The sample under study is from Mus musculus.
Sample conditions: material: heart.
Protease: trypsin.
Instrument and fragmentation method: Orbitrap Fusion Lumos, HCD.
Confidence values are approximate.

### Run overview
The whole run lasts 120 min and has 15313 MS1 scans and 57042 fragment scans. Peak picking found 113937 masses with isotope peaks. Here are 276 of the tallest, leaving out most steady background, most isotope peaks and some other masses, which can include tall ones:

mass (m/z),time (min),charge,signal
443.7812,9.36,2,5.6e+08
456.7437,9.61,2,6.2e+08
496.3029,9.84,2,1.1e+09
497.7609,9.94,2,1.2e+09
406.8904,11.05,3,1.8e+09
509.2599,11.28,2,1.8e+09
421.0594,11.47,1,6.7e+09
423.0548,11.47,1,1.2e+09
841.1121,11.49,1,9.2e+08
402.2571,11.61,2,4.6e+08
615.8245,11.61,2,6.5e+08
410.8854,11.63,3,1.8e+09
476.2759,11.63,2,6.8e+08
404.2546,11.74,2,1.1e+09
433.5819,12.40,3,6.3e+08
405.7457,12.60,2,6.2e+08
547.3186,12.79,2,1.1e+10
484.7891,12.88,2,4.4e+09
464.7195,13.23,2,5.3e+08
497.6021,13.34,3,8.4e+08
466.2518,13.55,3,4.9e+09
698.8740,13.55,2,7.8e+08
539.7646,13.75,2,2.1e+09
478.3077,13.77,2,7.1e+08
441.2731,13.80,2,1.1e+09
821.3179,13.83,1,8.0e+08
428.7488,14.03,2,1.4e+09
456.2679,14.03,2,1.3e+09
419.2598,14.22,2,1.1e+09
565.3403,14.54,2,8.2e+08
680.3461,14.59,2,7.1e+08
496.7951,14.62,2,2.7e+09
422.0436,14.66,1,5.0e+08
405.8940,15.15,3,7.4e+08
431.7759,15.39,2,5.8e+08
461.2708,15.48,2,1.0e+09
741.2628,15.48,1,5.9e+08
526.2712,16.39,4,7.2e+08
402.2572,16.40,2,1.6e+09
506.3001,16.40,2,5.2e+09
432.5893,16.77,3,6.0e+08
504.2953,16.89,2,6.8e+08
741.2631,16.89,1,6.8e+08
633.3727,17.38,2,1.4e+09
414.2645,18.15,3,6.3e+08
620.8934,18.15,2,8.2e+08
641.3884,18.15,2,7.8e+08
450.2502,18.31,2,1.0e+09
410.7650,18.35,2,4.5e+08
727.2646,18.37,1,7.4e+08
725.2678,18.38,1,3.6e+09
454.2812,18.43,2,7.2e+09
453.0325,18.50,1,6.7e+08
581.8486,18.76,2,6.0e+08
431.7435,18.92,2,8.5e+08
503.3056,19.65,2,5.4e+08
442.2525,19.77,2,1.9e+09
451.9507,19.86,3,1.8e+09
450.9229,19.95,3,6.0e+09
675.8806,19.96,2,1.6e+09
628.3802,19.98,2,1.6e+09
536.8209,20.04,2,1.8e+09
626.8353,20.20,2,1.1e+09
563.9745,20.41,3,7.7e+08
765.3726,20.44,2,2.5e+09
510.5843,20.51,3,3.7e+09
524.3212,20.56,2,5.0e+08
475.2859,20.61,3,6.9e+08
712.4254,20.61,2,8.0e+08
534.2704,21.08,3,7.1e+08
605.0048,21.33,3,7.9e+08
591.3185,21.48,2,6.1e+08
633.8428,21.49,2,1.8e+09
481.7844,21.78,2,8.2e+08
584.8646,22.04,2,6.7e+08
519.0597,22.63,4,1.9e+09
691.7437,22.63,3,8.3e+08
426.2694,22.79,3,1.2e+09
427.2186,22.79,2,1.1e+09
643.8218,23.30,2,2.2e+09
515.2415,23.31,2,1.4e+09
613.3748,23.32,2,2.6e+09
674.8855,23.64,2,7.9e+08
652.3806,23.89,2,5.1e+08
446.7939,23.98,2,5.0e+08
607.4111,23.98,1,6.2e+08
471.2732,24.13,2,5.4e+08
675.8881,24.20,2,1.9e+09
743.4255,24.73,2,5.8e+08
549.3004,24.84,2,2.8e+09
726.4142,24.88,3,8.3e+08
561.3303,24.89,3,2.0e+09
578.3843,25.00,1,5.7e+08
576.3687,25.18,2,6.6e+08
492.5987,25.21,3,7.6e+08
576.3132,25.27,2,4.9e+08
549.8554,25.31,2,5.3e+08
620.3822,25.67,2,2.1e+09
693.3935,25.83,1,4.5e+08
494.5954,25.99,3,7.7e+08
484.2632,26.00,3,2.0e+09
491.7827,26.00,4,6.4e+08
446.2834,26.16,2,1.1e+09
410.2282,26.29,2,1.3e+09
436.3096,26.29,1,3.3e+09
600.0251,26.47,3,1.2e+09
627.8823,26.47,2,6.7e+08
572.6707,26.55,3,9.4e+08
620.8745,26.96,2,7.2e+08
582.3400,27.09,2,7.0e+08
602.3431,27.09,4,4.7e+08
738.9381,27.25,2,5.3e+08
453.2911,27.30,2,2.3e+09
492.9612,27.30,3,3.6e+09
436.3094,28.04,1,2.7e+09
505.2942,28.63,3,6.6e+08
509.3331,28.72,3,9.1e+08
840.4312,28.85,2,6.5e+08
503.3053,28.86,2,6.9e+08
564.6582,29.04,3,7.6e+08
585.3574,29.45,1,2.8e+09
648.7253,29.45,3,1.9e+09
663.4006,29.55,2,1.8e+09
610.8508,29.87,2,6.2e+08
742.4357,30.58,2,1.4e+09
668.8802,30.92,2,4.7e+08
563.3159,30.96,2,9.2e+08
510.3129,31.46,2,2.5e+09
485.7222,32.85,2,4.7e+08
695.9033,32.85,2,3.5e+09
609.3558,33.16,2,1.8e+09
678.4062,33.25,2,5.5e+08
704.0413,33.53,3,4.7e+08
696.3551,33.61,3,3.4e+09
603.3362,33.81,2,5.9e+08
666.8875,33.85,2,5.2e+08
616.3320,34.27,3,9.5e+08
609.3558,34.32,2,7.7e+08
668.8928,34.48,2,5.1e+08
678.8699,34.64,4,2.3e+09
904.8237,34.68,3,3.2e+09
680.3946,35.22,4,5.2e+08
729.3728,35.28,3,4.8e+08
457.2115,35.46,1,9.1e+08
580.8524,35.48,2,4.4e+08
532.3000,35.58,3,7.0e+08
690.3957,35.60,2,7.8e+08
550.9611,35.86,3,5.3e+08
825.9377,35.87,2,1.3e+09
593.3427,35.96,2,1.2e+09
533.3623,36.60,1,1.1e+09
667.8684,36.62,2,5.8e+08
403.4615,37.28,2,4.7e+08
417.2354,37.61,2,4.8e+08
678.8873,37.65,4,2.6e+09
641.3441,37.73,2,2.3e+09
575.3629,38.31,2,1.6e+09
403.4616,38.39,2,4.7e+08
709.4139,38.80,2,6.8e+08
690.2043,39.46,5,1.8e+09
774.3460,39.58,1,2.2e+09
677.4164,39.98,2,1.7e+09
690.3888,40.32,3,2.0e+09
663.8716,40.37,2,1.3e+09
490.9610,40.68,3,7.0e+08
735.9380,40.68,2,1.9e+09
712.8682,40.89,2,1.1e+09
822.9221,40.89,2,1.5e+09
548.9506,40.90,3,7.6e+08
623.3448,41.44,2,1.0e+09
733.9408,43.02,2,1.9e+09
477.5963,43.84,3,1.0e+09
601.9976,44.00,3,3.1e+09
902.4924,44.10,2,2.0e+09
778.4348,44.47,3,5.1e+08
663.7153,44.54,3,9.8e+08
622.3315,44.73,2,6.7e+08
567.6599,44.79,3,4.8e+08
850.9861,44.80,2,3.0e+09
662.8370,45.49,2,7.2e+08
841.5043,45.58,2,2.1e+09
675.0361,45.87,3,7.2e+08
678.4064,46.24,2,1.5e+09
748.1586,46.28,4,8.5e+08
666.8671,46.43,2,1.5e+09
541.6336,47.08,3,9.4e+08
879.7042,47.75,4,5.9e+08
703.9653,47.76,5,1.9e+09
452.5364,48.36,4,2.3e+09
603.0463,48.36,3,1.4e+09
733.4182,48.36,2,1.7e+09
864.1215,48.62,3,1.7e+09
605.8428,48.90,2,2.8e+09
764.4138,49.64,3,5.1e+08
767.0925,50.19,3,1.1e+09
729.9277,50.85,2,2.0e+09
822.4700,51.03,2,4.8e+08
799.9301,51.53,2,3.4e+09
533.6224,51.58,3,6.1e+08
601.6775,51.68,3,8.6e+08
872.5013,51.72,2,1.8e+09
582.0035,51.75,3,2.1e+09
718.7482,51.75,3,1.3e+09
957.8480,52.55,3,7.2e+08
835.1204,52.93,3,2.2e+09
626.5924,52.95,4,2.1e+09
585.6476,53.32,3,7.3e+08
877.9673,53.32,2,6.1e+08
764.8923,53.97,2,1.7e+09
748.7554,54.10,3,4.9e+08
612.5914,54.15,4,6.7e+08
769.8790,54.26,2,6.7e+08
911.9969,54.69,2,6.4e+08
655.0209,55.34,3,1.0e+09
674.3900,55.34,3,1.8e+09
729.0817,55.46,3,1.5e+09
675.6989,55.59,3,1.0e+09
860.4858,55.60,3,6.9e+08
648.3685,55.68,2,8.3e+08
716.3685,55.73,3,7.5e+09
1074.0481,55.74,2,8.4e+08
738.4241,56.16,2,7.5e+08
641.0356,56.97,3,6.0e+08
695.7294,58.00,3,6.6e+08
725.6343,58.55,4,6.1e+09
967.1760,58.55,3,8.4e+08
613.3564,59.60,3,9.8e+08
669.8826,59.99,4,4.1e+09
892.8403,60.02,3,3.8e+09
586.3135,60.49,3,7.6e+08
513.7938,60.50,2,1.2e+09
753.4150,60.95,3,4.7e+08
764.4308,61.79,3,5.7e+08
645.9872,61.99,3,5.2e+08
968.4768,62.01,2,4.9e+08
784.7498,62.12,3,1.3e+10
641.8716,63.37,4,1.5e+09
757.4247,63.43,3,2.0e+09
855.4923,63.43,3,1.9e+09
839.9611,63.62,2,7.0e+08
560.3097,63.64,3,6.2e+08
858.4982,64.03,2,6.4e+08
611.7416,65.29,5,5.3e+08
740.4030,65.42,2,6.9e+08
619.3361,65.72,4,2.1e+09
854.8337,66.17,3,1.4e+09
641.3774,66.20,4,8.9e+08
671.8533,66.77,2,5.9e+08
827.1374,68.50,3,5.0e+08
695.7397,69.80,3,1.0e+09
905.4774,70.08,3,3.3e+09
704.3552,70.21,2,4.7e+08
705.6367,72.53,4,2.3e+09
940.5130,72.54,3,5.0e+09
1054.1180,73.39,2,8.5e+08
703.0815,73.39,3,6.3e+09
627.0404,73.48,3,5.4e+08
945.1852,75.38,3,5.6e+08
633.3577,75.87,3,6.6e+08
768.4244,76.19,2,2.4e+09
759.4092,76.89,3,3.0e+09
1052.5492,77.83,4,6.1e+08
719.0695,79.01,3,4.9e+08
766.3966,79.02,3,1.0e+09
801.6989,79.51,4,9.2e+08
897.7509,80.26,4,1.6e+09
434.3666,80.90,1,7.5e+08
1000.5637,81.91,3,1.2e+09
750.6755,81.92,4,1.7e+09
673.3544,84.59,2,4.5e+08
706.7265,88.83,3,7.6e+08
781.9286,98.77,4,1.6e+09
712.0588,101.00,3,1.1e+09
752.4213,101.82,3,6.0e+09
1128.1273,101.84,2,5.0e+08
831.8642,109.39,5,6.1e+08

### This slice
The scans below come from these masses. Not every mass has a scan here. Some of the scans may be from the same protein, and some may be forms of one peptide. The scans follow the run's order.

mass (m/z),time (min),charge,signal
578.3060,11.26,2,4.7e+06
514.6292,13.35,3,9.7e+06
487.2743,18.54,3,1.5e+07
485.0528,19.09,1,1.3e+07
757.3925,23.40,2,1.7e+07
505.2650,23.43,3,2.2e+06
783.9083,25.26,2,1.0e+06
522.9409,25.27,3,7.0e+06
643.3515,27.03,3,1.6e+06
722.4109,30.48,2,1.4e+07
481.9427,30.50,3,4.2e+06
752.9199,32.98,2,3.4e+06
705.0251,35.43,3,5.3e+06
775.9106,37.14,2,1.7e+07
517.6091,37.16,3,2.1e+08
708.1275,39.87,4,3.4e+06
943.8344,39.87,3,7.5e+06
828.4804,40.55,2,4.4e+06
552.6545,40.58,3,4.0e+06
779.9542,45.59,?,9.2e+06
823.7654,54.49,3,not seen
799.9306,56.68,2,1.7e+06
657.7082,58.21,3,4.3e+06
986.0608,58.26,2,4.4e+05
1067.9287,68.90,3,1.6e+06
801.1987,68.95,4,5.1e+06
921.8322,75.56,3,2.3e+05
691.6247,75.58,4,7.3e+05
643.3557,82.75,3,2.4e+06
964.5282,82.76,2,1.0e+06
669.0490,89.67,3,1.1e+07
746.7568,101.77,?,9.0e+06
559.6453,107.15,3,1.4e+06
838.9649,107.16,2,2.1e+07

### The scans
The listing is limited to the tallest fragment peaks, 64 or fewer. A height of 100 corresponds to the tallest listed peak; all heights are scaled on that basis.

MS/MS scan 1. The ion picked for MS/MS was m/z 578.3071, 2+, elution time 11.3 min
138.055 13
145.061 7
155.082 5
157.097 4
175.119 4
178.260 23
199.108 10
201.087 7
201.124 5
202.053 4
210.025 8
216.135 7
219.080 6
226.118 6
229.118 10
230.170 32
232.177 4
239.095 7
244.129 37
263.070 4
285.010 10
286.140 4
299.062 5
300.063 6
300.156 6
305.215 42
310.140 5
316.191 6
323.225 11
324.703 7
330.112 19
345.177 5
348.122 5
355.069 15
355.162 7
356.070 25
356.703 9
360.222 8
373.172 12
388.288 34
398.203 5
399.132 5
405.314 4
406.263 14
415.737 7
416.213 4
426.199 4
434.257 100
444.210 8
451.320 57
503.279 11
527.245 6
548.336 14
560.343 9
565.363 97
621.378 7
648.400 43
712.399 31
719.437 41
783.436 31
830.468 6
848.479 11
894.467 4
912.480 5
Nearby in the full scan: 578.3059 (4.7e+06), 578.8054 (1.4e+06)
Top hit: SGVEAM(+15.99)NK(+304.21)
Estimated confidence: 99%
Annotation:
  145.061 b2
  216.135 a3
  226.118 b3-H2O
  244.129 b3
  286.140 int(GVE)
  300.156 int(VEA)
  305.215 intact tag
  330.112 int(EAM(+15.99)-H2O)
  345.177 a4
  348.122 int(EAM(+15.99))
  355.162 b4-H2O
  373.172 b4
  416.213 a5
  426.199 b5-H2O
  444.210 b5
  451.320 y1
  527.245 b6-CH4SO
  548.336 y2-NH3
  565.363 y2
  648.400 y3-CH4SO
  712.399 y3
  719.437 y4-CH4SO
  783.436 y4
  848.479 y5-CH4SO
  894.467 y5-H2O
  912.480 y5

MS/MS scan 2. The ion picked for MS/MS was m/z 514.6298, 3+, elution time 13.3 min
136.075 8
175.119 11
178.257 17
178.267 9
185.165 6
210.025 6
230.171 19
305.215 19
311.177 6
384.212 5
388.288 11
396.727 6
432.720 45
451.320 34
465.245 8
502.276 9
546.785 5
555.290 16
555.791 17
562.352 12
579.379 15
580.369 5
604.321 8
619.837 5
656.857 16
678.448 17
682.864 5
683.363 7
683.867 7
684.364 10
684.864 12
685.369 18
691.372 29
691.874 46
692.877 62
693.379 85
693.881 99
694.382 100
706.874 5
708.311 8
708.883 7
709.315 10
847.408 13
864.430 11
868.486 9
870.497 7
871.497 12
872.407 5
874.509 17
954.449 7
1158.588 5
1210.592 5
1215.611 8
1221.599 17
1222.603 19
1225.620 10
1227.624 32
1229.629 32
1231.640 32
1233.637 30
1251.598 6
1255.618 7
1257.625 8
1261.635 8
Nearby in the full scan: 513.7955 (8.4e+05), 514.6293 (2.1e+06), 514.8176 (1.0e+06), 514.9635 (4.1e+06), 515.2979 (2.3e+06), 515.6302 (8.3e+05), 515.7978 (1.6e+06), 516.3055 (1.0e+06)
Top hit: (+304.21)-C(+57.02)RQDVQK(+304.21)
Estimated confidence: 90%
Annotation:
  305.215 intact tag
  311.177 b2 2+
  432.720 b4 2+
  451.320 y1
  465.245 b1
  562.352 y2-NH3
  579.379 y2
  604.321 b2-NH3
  678.448 y3
  847.408 b4-NH3
  864.430 b4

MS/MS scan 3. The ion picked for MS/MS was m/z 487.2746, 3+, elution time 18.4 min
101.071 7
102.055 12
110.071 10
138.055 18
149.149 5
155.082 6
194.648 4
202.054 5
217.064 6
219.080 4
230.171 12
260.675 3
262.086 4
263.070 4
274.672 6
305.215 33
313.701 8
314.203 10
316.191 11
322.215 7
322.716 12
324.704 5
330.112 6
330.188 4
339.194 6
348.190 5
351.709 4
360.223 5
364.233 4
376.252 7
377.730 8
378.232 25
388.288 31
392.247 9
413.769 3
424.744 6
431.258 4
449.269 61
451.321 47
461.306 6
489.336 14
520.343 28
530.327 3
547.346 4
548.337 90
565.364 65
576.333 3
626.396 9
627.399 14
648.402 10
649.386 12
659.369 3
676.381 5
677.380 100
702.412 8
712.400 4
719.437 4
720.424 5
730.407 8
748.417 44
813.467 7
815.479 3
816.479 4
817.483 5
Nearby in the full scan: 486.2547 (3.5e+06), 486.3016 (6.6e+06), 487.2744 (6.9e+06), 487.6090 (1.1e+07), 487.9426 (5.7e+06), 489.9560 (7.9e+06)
Against scan 1, this peptide measures about 304.20 Da heavier. The peaks in common include scan 1's y1, y2 and y3. Shifted by that mass: scan 1's b2 to 449.269, b3 to 548.337, b4 to 677.380, b5 to 748.417.
Top hit: (+304.21)-SGVEAM(+15.99)NK(+304.21)
Estimated confidence: 99%
Annotation:
  102.055 imm E
  219.080 int(AM(+15.99))
  262.086 int(M(+15.99)N)
  274.672 y2-NH3 2+
  305.215 intact tag
  348.190 y3-NH3 2+
  392.247 b1
  431.258 b2-H2O
  449.269 b2
  451.321 y1
  520.343 a3
  530.327 b3-H2O
  548.337 b3
  565.364 y2
  648.402 y3-CH4SO
  649.386 a4
  659.369 b4-H2O
  677.380 b4
  712.400 y3
  719.437 y4-CH4SO
  720.424 a5
  730.407 b5-H2O
  748.417 b5

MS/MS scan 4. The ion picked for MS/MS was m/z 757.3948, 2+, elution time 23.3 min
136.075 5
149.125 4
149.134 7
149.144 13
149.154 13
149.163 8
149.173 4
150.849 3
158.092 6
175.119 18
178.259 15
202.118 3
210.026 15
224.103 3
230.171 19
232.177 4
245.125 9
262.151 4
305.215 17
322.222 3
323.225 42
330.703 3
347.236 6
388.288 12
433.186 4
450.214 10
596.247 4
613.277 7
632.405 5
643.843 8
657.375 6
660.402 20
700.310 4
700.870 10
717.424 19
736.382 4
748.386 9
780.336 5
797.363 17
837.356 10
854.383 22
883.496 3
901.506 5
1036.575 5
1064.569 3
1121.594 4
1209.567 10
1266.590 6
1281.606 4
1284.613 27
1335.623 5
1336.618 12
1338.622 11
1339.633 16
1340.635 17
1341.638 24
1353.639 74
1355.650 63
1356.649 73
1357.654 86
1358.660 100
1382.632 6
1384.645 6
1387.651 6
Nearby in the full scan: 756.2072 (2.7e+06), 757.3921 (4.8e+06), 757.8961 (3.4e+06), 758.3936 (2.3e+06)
Top hit: (+42.01)-ANK(+304.21)GPSYGMSR
Estimated confidence: 99%
Annotation:
  136.075 imm Y
  158.092 y1-NH3
  175.119 y1
  245.125 y2-NH3
  262.151 y2
  305.215 intact tag
  433.186 y4-NH3
  450.214 y4
  596.247 y5-NH3
  613.277 y5
  632.405 a3
  643.843 y9 2+
  660.402 b3
  700.310 y6
  700.870 y10 2+
  717.424 b4
  748.386 precursor-H2O 2+
  780.336 y7-NH3
  797.363 y7
  837.356 y8-NH3
  854.383 y8
  883.496 b6-H2O
  901.506 b6
  1036.575 a7
  1064.569 b7
  1121.594 b8

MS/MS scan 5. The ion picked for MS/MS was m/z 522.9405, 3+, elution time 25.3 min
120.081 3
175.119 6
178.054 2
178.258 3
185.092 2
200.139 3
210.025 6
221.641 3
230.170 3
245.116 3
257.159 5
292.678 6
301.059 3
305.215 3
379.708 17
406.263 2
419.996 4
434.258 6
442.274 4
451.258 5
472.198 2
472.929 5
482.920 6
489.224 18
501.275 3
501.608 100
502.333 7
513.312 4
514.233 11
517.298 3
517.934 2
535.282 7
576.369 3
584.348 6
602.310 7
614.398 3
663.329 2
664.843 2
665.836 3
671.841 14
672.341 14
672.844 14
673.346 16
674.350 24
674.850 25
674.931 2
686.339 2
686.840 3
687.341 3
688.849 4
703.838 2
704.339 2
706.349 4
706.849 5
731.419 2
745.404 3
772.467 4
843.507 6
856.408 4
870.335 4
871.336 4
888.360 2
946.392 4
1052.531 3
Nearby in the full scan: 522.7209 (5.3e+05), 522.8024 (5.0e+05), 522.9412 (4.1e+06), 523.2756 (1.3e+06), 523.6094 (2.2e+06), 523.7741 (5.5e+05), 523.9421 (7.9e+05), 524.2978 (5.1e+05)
Top hit: (+304.21)-EM(+15.99)IDRIPC(+57.02)GR
Estimated confidence: 90%
Annotation:
  175.119 y1
  245.116 y4 2+
  305.215 intact tag
  379.708 y6 2+
  406.263 a1
  434.258 b1
  472.198 y4-NH3
  489.224 y4
  501.608 precursor-CH4SO 3+
  517.298 b2-CH4SO
  602.310 y5
  745.404 b4-CH4SO
  856.408 y7-NH3

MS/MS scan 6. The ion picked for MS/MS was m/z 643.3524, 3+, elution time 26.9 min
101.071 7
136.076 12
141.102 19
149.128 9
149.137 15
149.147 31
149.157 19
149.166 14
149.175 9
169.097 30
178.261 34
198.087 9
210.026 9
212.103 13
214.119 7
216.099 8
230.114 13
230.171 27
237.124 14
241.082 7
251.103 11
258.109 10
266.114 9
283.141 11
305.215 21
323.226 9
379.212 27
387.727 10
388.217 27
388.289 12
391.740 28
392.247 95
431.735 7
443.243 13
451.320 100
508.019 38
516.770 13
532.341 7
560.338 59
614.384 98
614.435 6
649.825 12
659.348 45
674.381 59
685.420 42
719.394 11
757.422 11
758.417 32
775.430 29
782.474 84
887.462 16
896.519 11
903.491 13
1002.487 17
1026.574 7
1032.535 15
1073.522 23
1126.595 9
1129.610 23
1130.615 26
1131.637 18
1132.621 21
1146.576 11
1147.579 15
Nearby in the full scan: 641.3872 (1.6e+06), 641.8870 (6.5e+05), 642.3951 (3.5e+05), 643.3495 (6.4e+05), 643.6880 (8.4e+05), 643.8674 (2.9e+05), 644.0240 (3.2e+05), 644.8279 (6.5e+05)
Top hit: (+304.21)-SPANTQENPAYK(+304.21)
Estimated confidence: 99%
Annotation:
  101.071 imm Q
  136.076 imm Y
  141.102 int(PA-CO)
  169.097 int(PA)
  198.087 int(NT-H2O)
  212.103 int(NP)
  216.099 int(NT)
  230.114 int(TQ)
  258.109 int(QE)
  283.141 int(PAN)
  305.215 intact tag
  391.740 y4 2+
  392.247 b1
  451.320 y1
  532.341 a3
  560.338 b3
  614.384 y2
  674.381 b4
  685.420 y3
  757.422 b5-H2O
  775.430 b5
  782.474 y4
  896.519 y5
  903.491 b6
  1032.535 b7
  1146.576 b8
  1147.579 b8 13C

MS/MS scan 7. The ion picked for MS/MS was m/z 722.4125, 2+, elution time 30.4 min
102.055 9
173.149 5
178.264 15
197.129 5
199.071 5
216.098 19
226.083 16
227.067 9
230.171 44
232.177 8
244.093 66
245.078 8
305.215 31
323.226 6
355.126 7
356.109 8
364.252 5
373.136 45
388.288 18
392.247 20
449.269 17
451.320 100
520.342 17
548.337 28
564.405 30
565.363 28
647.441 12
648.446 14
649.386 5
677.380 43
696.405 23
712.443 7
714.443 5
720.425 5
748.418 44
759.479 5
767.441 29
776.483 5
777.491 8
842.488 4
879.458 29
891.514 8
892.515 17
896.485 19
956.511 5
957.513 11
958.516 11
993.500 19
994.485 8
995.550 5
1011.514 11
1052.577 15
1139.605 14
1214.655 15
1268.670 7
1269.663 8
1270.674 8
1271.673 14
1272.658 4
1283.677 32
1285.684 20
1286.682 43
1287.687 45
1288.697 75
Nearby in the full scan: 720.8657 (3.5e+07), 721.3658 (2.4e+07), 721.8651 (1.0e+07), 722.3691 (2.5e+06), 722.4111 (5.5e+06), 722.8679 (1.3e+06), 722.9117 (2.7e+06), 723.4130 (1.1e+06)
Compared with scan 3, this peptide measures about 15.99 Da lighter. Shared peaks include scan 3's b1, b2, b3, b4, b5, y1 and y2. Moved by the same mass: scan 3's y3 to 696.405.
Top hit: (+304.21)-SGVEAMNK(+304.21)
Estimated confidence: 99%
Annotation:
  102.055 imm E
  305.215 intact tag
  364.252 a1
  392.247 b1
  449.269 b2
  451.320 y1
  520.342 a3
  548.337 b3
  565.363 y2
  649.386 a4
  677.380 b4
  696.405 y3
  720.425 a5
  748.418 b5
  767.441 y4
  879.458 b6
  896.485 y5
  993.500 b7
  995.550 y6
  1052.577 y7

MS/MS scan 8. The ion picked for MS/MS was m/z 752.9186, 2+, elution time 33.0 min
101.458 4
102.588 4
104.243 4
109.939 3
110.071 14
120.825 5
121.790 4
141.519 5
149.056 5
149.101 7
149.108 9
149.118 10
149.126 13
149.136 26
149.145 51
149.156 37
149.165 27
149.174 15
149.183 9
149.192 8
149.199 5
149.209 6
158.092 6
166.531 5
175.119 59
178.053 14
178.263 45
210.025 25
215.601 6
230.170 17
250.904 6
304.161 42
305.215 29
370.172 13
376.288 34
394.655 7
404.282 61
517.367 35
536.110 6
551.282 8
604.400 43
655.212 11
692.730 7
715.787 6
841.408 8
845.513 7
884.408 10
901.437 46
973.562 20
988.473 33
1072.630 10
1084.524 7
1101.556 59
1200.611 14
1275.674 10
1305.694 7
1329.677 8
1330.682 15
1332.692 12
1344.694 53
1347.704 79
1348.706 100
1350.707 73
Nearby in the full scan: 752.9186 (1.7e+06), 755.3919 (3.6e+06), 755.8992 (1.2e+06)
Top hit: (+304.21)-VLSPSGQVEER
Estimated confidence: 99%
Annotation:
  158.092 y1-NH3
  175.119 y1
  304.161 y2
  305.215 intact tag
  370.172 int(PSGQ)
  376.288 a1
  404.282 b1
  517.367 b2
  551.282 y10 2+
  604.400 b3
  845.513 b6
  884.408 y8-NH3
  901.437 y8
  973.562 b7
  988.473 y9
  1072.630 b8
  1084.524 y10-NH3
  1101.556 y10

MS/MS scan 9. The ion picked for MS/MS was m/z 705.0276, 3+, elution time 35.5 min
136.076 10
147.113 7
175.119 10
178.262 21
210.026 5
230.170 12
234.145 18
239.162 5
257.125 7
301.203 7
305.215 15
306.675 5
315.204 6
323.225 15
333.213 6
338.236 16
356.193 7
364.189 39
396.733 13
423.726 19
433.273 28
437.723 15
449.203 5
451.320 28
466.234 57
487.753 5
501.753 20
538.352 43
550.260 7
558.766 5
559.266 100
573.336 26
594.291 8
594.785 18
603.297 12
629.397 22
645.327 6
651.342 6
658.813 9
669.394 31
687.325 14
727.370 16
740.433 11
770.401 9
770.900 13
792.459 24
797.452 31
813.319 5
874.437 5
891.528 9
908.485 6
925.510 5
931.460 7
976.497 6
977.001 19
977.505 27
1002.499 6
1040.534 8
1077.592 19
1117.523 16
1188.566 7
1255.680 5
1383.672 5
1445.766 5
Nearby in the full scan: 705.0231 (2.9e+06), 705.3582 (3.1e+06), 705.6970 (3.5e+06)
Top hit: (+304.21)-HRNEEM(+15.99)AQAM(+15.99)QK(+304.21)
Estimated confidence: 65%
Annotation:
  451.320 y1
  550.260 b6-H2O 2+
  559.266 b6 2+
  594.785 b7 2+
  658.813 b8 2+
  797.452 y4
  908.485 y5-NH3
  925.510 y5
  1117.523 b6
  1188.566 b7
  1383.672 y9-H2O

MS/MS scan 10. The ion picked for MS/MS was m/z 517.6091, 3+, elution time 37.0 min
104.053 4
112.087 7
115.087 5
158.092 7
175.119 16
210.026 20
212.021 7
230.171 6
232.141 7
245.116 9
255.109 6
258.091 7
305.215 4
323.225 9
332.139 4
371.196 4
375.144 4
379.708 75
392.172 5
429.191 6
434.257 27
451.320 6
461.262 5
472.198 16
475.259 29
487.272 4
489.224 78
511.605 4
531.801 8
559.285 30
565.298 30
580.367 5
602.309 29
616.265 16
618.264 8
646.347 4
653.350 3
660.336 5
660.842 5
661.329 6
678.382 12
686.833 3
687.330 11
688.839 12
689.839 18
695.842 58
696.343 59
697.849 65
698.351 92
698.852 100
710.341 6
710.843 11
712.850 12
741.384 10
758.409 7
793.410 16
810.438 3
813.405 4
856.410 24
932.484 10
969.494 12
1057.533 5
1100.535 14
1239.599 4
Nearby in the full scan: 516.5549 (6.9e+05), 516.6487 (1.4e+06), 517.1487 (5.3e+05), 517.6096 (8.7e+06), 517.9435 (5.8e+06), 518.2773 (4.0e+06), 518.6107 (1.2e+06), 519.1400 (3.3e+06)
Against scan 5, the neutral mass is about 15.99 Da lighter. Shared peaks include scan 5's b1, y1, y4, y4 2+, y5 and y6 2+.
Top hit: (+304.21)-EMIDRIPC(+57.02)GR
Estimated confidence: 99%
Annotation:
  104.053 imm M
  112.087 imm R-NH3
  158.092 y1-NH3
  175.119 y1
  232.141 y2
  245.116 y4 2+
  258.091 int(PC(+57.02))
  305.215 intact tag
  371.196 y6-NH3 2+
  375.144 y3-NH3
  379.708 y6 2+
  392.172 y3
  434.257 b1
  472.198 y4-NH3
  475.259 b5 2+
  489.224 y4
  511.605 precursor-H2O 3+
  531.801 b6 2+
  559.285 y9 2+
  565.298 b2
  602.309 y5
  660.336 b8 2+
  660.842 b8 2+ 13C
  678.382 b3
  741.384 y6-NH3
  758.409 y6
  793.410 b4
  856.410 y7-NH3
  932.484 b5-NH3
  969.494 y8-NH3
  1100.535 y9-NH3

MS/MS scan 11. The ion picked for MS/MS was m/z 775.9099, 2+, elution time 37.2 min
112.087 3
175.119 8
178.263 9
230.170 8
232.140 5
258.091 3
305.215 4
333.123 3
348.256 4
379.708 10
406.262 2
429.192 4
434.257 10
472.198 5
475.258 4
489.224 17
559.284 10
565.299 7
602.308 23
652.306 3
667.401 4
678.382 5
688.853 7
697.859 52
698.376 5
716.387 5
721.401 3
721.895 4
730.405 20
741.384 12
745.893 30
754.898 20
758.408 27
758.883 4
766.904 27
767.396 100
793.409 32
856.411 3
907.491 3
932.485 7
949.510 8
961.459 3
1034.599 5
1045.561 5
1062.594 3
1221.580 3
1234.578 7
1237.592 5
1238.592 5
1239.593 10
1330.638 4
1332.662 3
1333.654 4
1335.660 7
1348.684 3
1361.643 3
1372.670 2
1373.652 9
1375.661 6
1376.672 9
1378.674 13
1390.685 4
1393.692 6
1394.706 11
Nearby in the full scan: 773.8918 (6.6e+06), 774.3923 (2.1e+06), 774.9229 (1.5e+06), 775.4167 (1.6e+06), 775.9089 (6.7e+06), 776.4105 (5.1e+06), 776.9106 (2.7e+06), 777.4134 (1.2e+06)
The same neutral mass as scan 10, in a different charge state and at about the same time. The peaks in common include that scan's b5 2+, y1, y2, y4, y5, y6, y6 2+ and y9 2+.
Top hit: (+304.21)-EMIDRIPC(+57.02)GR
Estimated confidence: 99%
Annotation:
  112.087 imm R-NH3
  175.119 y1
  232.140 y2
  258.091 int(PC(+57.02))
  305.215 intact tag
  379.708 y6 2+
  406.262 a1
  434.257 b1
  472.198 y4-NH3
  475.258 b5 2+
  489.224 y4
  559.284 y9 2+
  565.299 b2
  602.308 y5
  678.382 b3
  688.853 b9 2+
  741.384 y6-NH3
  758.408 y6
  766.904 precursor-H2O 2+
  767.396 precursor-NH3 2+
  793.409 b4
  856.411 y7-NH3
  932.485 b5-NH3
  949.510 b5
  1034.599 a6
  1045.561 b6-NH3
  1062.594 b6

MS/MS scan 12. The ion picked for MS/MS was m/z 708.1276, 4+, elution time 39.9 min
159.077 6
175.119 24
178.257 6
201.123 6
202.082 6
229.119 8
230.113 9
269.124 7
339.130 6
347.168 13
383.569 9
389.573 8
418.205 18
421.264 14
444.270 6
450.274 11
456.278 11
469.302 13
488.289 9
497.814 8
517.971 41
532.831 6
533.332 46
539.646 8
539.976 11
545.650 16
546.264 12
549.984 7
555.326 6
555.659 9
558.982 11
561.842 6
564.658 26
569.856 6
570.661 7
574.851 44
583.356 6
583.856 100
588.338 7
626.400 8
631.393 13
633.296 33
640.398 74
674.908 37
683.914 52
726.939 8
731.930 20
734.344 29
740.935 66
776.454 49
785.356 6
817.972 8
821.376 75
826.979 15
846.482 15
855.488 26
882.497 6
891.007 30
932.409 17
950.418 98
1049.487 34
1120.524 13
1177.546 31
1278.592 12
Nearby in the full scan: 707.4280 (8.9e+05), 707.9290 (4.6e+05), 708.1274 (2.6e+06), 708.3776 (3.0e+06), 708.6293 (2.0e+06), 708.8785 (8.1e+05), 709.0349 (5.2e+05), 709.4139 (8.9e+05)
Top hit: (+304.21)-K(+304.21)AEGATLSNATGAVESTSQAGDR
Estimated confidence: 99%
Annotation:
  159.077 int(TG)
  175.119 y1
  201.123 int(LS)
  202.082 int(SN)
  229.119 int(VE)
  230.113 int(GAT)
  347.168 y3
  418.205 y4
  469.302 b3 2+
  497.814 b4 2+
  533.332 b5 2+
  546.264 y5
  574.851 b6-H2O 2+
  583.856 b6 2+
  631.393 b7-H2O 2+
  633.296 y6
  640.398 b7 2+
  674.908 b8-H2O 2+
  683.914 b8 2+
  731.930 b9-H2O 2+
  734.344 y7
  740.935 b9 2+
  776.454 b10 2+
  817.972 b11-H2O 2+
  821.376 y8
  826.979 b11 2+
  846.482 b12-H2O 2+
  855.488 b12 2+
  882.497 b13-NH3 2+
  891.007 b13 2+
  932.409 y9-H2O
  950.418 y9
  1049.487 y10
  1120.524 y11
  1177.546 y12
  1278.592 y13

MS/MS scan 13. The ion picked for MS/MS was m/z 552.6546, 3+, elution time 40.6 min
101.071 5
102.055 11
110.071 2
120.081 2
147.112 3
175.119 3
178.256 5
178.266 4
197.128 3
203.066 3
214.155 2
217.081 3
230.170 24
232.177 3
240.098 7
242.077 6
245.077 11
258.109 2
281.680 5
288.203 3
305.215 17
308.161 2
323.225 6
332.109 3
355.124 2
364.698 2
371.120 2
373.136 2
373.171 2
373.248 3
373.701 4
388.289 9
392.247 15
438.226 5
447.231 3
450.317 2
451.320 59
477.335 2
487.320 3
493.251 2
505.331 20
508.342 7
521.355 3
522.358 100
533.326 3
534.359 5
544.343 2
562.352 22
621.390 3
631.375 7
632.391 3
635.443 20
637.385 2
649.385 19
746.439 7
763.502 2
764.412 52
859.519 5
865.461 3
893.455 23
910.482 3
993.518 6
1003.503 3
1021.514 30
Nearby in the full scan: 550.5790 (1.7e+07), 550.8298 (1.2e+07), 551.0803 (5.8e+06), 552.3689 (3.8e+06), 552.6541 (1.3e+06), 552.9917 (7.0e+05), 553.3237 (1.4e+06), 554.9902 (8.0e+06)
Top hit: (+304.21)-SLGSDEQIAK(+304.21)
Estimated confidence: 99%
Annotation:
  101.071 imm Q
  102.055 imm E
  203.066 int(SD)
  217.081 int(DE-CO)
  240.098 int(EQ-H2O)
  245.077 int(DE)
  258.109 int(EQ)
  305.215 intact tag
  332.109 int(SDE)
  355.124 int(DEQ-H2O)
  373.136 int(DEQ)
  373.171 int(LGSD)
  392.247 b1
  451.320 y1
  477.335 a2
  487.320 b2-H2O
  505.331 b2
  522.358 y2
  534.359 a3
  544.343 b3-H2O
  562.352 b3
  621.390 a4
  631.375 b4-H2O
  635.443 y3
  649.385 b4
  763.502 y4
  764.412 b5
  865.461 a6
  893.455 b6
  993.518 a7
  1003.503 b7-H2O
  1021.514 b7

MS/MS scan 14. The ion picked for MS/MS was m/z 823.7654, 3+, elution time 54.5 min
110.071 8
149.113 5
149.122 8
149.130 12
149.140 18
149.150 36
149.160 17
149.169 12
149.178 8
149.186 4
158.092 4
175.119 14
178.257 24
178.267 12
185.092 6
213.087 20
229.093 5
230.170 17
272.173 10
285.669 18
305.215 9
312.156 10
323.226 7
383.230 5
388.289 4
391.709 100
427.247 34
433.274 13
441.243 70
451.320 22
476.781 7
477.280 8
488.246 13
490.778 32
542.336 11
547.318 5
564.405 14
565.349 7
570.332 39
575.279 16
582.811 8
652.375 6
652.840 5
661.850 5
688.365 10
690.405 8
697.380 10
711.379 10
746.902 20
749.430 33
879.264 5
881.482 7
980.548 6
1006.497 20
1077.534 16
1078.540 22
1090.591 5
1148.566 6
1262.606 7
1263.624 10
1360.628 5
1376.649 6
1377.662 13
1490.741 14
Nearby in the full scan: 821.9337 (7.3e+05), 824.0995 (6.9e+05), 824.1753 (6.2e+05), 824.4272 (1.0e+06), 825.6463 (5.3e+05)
Top hit: (+304.21)-AGHPDVVINNAAGNFISPSER
Estimated confidence: 99%
Annotation:
  110.071 imm H
  158.092 y1-NH3
  175.119 y1
  185.092 int(SP)
  213.087 int(PD)
  229.093 int(NN)
  285.669 b3 2+
  305.215 intact tag
  312.156 int(PDV)
  391.709 b5 2+
  433.274 b2
  441.243 b6 2+
  488.246 y4
  490.778 b7 2+
  542.336 a3
  547.318 b8 2+
  570.332 b3
  575.279 y5
  688.365 y6
  881.482 b6
  980.548 b7
  1006.497 y9
  1077.534 y10
  1078.540 y10 13C
  1148.566 y11
  1262.606 y12
  1376.649 y13

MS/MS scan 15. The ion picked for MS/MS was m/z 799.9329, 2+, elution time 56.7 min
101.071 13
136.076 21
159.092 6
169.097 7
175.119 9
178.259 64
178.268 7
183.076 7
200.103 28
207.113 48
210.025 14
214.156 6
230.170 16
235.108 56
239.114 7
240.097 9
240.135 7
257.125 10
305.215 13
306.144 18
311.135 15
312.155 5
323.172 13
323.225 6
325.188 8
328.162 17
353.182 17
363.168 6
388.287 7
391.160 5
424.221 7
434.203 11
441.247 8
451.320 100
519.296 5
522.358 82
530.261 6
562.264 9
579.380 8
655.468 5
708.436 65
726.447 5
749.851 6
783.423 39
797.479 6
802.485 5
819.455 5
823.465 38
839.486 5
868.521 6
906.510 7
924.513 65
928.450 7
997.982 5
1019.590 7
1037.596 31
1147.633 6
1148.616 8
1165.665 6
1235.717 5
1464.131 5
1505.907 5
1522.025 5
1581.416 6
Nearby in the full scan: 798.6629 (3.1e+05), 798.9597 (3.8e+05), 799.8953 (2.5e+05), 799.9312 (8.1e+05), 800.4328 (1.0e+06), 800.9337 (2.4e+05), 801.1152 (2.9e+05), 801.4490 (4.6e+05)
Top hit: AYAQQLTDWAK(+304.21)
Estimated confidence: 99%
Annotation:
  101.071 imm Q
  136.076 imm Y
  159.092 imm W
  200.103 int(AQ)
  207.113 a2
  235.108 b2
  257.125 int(QQ)
  305.215 intact tag
  306.144 b3
  328.162 int(AQQ)
  363.168 int(YAQ)
  434.203 b4
  441.247 int(AQQL)
  451.320 y1
  519.296 y6 2+
  522.358 y2
  562.264 b5
  708.436 y3
  823.465 y4
  924.513 y5
  1019.590 y6-H2O
  1037.596 y6
  1147.633 y7-H2O
  1165.665 y7

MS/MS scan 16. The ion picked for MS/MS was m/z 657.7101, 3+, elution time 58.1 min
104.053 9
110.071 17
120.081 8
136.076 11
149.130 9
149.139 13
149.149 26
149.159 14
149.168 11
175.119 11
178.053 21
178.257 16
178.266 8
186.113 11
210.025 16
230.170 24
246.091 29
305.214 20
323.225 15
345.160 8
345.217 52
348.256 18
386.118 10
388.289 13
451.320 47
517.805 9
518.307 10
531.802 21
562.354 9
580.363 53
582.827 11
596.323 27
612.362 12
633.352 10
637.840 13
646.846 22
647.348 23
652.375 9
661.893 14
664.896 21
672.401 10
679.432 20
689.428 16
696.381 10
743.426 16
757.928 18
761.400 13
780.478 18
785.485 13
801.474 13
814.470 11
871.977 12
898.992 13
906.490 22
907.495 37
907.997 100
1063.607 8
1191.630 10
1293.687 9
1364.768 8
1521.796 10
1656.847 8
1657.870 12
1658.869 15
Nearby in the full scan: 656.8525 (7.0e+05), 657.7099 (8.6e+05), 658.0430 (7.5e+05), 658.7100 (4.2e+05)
Top hit: (+304.21)-RLDIMEETVEK(+304.21)
Estimated confidence: 99%
Annotation:
  104.053 imm M
  305.214 intact tag
  345.217 b3 2+
  451.320 y1
  531.802 b6 2+
  562.354 y2-H2O
  580.363 y2
  596.323 b7 2+
  637.840 b8-H2O 2+
  646.846 b8 2+
  647.348 b8 2+ 13C
  672.401 b3-NH3
  679.432 y3
  689.428 b3
  696.381 b9 2+
  780.478 y4
  785.485 b4-NH3
  1191.630 b7

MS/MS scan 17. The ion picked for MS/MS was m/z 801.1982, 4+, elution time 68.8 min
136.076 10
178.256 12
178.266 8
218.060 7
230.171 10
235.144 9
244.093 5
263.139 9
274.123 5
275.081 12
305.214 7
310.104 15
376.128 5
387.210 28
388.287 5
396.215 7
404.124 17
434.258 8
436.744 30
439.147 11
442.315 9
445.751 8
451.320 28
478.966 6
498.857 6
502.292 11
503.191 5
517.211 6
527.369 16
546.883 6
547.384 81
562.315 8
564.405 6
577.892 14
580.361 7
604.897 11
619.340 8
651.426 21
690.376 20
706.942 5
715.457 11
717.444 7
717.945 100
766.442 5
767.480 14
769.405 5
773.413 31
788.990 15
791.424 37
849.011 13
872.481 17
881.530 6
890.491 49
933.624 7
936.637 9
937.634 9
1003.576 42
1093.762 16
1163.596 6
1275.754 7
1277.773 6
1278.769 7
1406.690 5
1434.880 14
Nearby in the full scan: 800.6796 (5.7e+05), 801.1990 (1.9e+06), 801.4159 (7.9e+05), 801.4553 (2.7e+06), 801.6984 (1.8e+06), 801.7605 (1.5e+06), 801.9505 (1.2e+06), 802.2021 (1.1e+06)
Top hit: (+304.21)-EQGATVLC(+57.02)GGEVYVPEDPK(+304.21)LK(+304.21)
Estimated confidence: 99%
Annotation:
  136.076 imm Y
  218.060 int(C(+57.02)G)
  235.144 int(VY-CO)
  244.093 int(GGE)
  263.139 int(VY)
  274.123 int(LC(+57.02))
  275.081 int(C(+57.02)GG)
  305.214 intact tag
  404.124 int(C(+57.02)GGE)
  434.258 b1
  451.320 y1
  478.966 y7 3+
  498.857 y3 2+
  547.384 y4 2+
  562.315 b2
  564.405 y2
  604.897 y5 2+
  619.340 b3
  690.376 b4
  717.945 y7 2+
  767.480 y8 2+
  773.413 b5-H2O
  791.424 b5
  849.011 y9 2+
  872.481 b6-H2O
  890.491 b6
  1003.576 b7
  1093.762 y4
  1163.596 b8
  1406.690 b11
  1434.880 y7

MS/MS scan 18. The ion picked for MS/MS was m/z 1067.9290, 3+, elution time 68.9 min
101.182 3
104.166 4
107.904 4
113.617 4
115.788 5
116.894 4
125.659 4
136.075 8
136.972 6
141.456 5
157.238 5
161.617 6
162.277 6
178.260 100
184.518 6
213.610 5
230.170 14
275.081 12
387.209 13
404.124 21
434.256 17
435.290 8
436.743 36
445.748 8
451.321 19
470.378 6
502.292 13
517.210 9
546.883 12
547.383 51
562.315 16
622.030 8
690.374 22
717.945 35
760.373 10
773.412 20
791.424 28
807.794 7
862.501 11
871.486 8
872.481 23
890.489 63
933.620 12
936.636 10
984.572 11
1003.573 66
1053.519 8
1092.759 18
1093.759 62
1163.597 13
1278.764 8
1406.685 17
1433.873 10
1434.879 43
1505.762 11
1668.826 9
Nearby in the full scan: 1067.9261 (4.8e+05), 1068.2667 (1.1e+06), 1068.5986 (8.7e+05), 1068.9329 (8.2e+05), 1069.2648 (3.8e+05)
The same neutral mass as scan 17, at another charge and at about the same time. The peaks in common include scan 17's b7, b8, b11, y1, y4, y4 2+, y7 and y7 2+.
Top hit: (+304.21)-EQGATVLC(+57.02)GGEVYVPEDPK(+304.21)LK(+304.21)
Estimated confidence: 99%
Annotation:
  136.075 imm Y
  275.081 int(C(+57.02)GG)
  404.124 int(C(+57.02)GGE)
  434.256 b1
  451.321 y1
  547.383 y4 2+
  562.315 b2
  690.374 b4
  717.945 y7 2+
  773.412 b5-H2O
  791.424 b5
  862.501 a6
  871.486 int(PEDPK(+304.21))
  872.481 b6-H2O
  890.489 b6
  984.572 int(PEDPK(+304.21)L)
  1003.573 b7
  1093.759 y4
  1163.597 b8
  1406.685 b11
  1434.879 y7
  1505.762 b12
  1668.826 b13

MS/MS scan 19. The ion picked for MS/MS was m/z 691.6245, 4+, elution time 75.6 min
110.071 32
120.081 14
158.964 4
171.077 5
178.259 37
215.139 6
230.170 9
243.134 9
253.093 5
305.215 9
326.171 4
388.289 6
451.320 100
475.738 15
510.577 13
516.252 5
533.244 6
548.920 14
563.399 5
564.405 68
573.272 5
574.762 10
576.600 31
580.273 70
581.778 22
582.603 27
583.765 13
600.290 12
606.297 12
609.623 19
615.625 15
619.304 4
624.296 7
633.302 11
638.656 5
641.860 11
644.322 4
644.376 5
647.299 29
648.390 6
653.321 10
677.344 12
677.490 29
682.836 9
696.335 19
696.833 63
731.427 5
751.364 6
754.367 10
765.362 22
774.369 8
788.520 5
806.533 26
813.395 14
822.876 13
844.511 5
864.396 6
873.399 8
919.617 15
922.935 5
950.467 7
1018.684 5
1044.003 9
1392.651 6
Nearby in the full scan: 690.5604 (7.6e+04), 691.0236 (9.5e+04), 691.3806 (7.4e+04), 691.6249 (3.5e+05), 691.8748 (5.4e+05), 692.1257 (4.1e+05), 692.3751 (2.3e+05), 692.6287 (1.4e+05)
Top hit: (+304.21)-C(+57.02)DVRDPDMVHN(+0.98)TVLELIK(+304.21)
Estimated confidence: 99%
Annotation:
  110.071 imm H
  215.139 int(LE-CO)
  243.134 int(LE)
  253.093 int(HN(+0.98))
  305.215 intact tag
  451.320 y1
  475.738 b5 2+
  510.577 b10 3+
  548.920 b11 3+
  564.405 y2
  580.273 b2
  581.778 b7 2+
  582.603 b12 3+
  615.625 b13 3+
  647.299 b8 2+
  653.321 b14 3+
  677.490 y3
  696.335 b15 3+
  696.833 b9 2+
  765.362 b10 2+
  788.520 y4-H2O
  806.533 y4
  822.876 b11 2+
  864.396 b12-H2O 2+
  873.399 b12 2+
  919.617 y5
  922.935 b13 2+
  950.467 b5
  1018.684 y6
  1044.003 b15 2+
  1392.651 b9

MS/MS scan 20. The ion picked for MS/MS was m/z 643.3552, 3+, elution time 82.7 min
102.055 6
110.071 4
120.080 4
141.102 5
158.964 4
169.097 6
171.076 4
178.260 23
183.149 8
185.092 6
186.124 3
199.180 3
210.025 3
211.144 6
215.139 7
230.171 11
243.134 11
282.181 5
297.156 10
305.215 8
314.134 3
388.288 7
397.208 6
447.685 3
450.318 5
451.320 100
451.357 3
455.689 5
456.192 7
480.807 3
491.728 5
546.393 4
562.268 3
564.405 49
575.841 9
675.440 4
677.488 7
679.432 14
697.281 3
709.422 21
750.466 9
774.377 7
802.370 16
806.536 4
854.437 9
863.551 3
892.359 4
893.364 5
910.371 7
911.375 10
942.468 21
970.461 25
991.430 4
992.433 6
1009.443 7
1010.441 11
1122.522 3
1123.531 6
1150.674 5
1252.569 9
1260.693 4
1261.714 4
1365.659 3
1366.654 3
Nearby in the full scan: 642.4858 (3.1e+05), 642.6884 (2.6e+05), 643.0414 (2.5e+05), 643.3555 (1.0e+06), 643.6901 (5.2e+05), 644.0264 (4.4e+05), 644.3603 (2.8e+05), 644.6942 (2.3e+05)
Relative to scan 19, the neutral mass is about 835.43 Da lighter. Recurring here: that scan's y1, y2, y3 and y4. Moved by the same mass, divided by the ion's charge: scan 19's b12 2+ to 455.689 (b8 2+ here).
Top hit: DPDMVHNTVLELIK(+304.21)
Estimated confidence: 90%
Annotation:
  102.055 imm E
  110.071 imm H
  185.092 a2
  305.215 intact tag
  451.320 y1
  455.689 b8 2+
  546.393 y2-H2O
  564.405 y2
  677.488 y3
  806.536 y4
  892.359 b8-H2O
  910.371 b8
  991.430 b9-H2O
  1009.443 b9
  1122.522 b10

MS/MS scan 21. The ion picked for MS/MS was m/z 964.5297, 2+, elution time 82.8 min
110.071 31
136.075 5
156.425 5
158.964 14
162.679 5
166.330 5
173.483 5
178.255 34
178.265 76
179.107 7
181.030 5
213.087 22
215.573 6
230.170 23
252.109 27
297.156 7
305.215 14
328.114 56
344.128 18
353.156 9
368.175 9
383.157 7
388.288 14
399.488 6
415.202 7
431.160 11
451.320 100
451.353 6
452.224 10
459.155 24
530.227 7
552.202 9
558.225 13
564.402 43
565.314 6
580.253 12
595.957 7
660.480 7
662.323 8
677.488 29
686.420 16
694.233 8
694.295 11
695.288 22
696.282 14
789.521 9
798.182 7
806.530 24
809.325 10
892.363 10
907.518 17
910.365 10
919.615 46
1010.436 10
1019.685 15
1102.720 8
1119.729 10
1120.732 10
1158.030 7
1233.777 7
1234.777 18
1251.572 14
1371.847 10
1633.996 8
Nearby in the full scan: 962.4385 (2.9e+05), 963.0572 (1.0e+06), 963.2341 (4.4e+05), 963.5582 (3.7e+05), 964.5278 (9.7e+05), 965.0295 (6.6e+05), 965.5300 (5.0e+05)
The same neutral mass as scan 20, in a different charge state and at about the same time. Recurring here: that scan's b8, y1, y2, y3 and y4.
Top hit: DPDMVHNTVLELIK(+304.21)
Estimated confidence: 99%
Annotation:
  110.071 imm H
  213.087 b2
  252.109 int(HN)
  305.215 intact tag
  328.114 b3
  344.128 int(PDM)
  353.156 int(HNT)
  368.175 int(MVH)
  431.160 a4
  451.320 y1
  452.224 int(VHNT)
  459.155 b4
  530.227 a5
  558.225 b5
  564.402 y2
  580.253 int(PDMVH)
  677.488 y3
  694.295 int(PDMVHN)
  695.288 b6
  806.530 y4
  809.325 b7
  892.363 b8-H2O
  910.365 b8
  919.615 y5
  1119.729 y7
  1120.732 y7 13C
  1233.777 y8
  1251.572 b11

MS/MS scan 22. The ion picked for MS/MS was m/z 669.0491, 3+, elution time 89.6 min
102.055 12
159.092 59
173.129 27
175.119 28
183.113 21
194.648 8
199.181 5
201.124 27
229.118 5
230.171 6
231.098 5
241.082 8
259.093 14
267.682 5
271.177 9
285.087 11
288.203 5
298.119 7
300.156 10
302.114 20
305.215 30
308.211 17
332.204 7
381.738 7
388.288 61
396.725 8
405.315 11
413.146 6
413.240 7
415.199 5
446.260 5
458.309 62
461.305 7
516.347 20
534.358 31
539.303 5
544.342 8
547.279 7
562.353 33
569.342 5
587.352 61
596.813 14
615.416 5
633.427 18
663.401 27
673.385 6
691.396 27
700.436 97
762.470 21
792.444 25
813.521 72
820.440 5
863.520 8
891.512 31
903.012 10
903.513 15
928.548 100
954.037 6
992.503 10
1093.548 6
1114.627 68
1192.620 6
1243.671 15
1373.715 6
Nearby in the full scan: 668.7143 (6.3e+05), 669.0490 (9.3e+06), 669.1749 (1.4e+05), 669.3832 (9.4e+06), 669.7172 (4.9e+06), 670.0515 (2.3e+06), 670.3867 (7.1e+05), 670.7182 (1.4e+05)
Top hit: VTK(+304.21)EEWDIIEGLIR
Estimated confidence: 99%
Annotation:
  102.055 imm E
  159.092 imm W
  173.129 a2
  175.119 y1
  183.113 b2-H2O
  201.124 b2
  229.118 int(DI)
  231.098 int(EE-CO)
  241.082 int(EE-H2O)
  259.093 int(EE)
  271.177 y2-NH3
  288.203 y2
  300.156 int(IEG)
  302.114 int(WD)
  305.215 intact tag
  308.211 b3-H2O 2+
  381.738 b4 2+
  413.240 int(IIEG)
  415.199 int(WDI)
  446.260 b5 2+
  458.309 y4
  516.347 int(TK(+304.21)-H2O)
  534.358 int(TK(+304.21))
  539.303 b6 2+
  544.342 int(K(+304.21)E-H2O)
  562.353 int(K(+304.21)E)
  569.342 y5-H2O
  587.352 y5
  596.813 b7 2+
  615.416 b3-H2O
  633.427 b3
  663.401 int(TK(+304.21)E)
  673.385 int(K(+304.21)EE-H2O)
  691.396 int(K(+304.21)EE)
  700.436 y6
  762.470 b4
  792.444 int(TK(+304.21)EE)
  813.521 y7
  863.520 a5
  891.512 b5
  903.012 y12 2+
  903.513 y12 2+ 13C
  928.548 y8
  1114.627 y9
  1192.620 b7
  1243.671 y10

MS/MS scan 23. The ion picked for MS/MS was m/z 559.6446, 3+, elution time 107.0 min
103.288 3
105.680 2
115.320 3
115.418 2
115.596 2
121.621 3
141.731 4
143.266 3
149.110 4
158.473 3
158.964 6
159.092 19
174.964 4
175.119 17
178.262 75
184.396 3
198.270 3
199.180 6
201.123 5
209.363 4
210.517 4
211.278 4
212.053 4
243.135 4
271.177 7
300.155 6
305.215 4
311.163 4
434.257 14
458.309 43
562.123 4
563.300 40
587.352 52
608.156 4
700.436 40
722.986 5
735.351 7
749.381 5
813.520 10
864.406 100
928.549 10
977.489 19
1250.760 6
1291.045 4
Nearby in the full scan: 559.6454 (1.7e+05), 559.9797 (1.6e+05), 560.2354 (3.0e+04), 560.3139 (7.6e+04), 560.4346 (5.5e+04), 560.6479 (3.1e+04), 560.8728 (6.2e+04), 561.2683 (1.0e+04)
Relative to scan 22, this peptide measures about 328.21 Da lighter. The peaks in common include scan 22's y1, y4, y5, y6, y7 and y8. Shifted by that mass: that scan's b4 to 434.257 (b1 here), b5 to 563.300 (b2 here), b7 to 864.406 (b4 here).
Top hit: (+304.21)-EEWDIIEGLIR
Estimated confidence: 99%
Annotation:
  159.092 imm W
  175.119 y1
  243.135 int(IE)
  271.177 y2-NH3
  300.155 int(IEG)
  305.215 intact tag
  434.257 b1
  458.309 y4
  563.300 b2
  587.352 y5
  700.436 y6
  749.381 b3
  813.520 y7
  864.406 b4
  928.549 y8
  977.489 b5

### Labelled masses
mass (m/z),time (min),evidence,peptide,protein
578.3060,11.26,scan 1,SGVEAM(+15.99)NK(+304.21),Decr1
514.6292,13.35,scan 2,(+304.21)-C(+57.02)RQDVQK(+304.21),Pacsin1
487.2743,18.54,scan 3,(+304.21)-SGVEAM(+15.99)NK(+304.21),Decr1
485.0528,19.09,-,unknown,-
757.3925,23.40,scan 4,(+42.01)-ANK(+304.21)GPSYGMSR,Tagln
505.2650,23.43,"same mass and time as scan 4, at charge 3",(+42.01)-ANK(+304.21)GPSYGMSR,Tagln
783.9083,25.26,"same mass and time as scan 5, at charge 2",(+304.21)-EM(+15.99)IDRIPC(+57.02)GR,Decr1
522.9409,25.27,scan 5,(+304.21)-EM(+15.99)IDRIPC(+57.02)GR,Decr1
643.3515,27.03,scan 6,(+304.21)-SPANTQENPAYK(+304.21),Acox2
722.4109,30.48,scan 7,(+304.21)-SGVEAMNK(+304.21),Decr1
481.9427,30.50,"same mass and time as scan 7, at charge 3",(+304.21)-SGVEAMNK(+304.21),Decr1
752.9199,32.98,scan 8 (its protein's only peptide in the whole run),(+304.21)-VLSPSGQVEER,Mrm3 (rests on one peptide)
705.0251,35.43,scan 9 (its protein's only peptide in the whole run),(+304.21)-HRNEEM(+15.99)AQAM(+15.99)QK(+304.21) (uncertain),"Pcnt, if the peptide is right (rests on one peptide)"
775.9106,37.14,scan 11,(+304.21)-EMIDRIPC(+57.02)GR,Decr1
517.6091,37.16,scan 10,(+304.21)-EMIDRIPC(+57.02)GR,Decr1
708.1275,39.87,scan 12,(+304.21)-K(+304.21)AEGATLSNATGAVESTSQAGDR,Pacsin1
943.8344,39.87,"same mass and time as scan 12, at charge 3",(+304.21)-K(+304.21)AEGATLSNATGAVESTSQAGDR,Pacsin1
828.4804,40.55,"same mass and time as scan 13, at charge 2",(+304.21)-SLGSDEQIAK(+304.21),Acox2
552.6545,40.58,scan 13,(+304.21)-SLGSDEQIAK(+304.21),Acox2
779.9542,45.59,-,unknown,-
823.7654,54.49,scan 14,(+304.21)-AGHPDVVINNAAGNFISPSER,Decr1
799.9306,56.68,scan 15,AYAQQLTDWAK(+304.21),Pacsin1
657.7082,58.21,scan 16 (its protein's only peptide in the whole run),(+304.21)-RLDIMEETVEK(+304.21),Plac9 (rests on one peptide)
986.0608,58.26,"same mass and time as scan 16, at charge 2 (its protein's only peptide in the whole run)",(+304.21)-RLDIMEETVEK(+304.21),Plac9 (rests on one peptide)
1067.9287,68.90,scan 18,(+304.21)-EQGATVLC(+57.02)GGEVYVPEDPK(+304.21)LK(+304.21),Aldh9a1
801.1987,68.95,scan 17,(+304.21)-EQGATVLC(+57.02)GGEVYVPEDPK(+304.21)LK(+304.21),Aldh9a1
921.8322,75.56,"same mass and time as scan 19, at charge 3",(+304.21)-C(+57.02)DVRDPDMVHN(+0.98)TVLELIK(+304.21),Decr1
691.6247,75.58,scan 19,(+304.21)-C(+57.02)DVRDPDMVHN(+0.98)TVLELIK(+304.21),Decr1
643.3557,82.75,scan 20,DPDMVHNTVLELIK(+304.21),Decr1
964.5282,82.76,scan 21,DPDMVHNTVLELIK(+304.21),Decr1
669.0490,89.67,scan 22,VTK(+304.21)EEWDIIEGLIR,Decr1
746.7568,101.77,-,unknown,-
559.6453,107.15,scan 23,(+304.21)-EEWDIIEGLIR,Decr1
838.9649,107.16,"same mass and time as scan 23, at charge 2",(+304.21)-EEWDIIEGLIR,Decr1

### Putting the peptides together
- Scans 1, 3, 5, 7, 10, 11, 14, 19, 20, 21, 22 and 23: 7 peptides of 2,4-dienoyl-CoA reductase [(3E)-enoyl-CoA-producing], mitochondrial (Decr1, Q9CQ62). These scans cover residues 116-133, 135-155, 215-222, 261-270 and 317-330 of its 335 residues.
- Scans 2, 12 and 15: 3 peptides of Protein kinase C and casein kinase substrate in neurons protein 1 (Pacsin1, Q61644). These scans cover residues 52-62, 195-201 and 319-341 of its 441 residues.
- Scans 6 and 13: 2 peptides of Peroxisomal acyl-coenzyme A oxidase 2 (Acox2, Q9QXD1). These scans cover residues 128-137 and 656-667 of its 681 residues.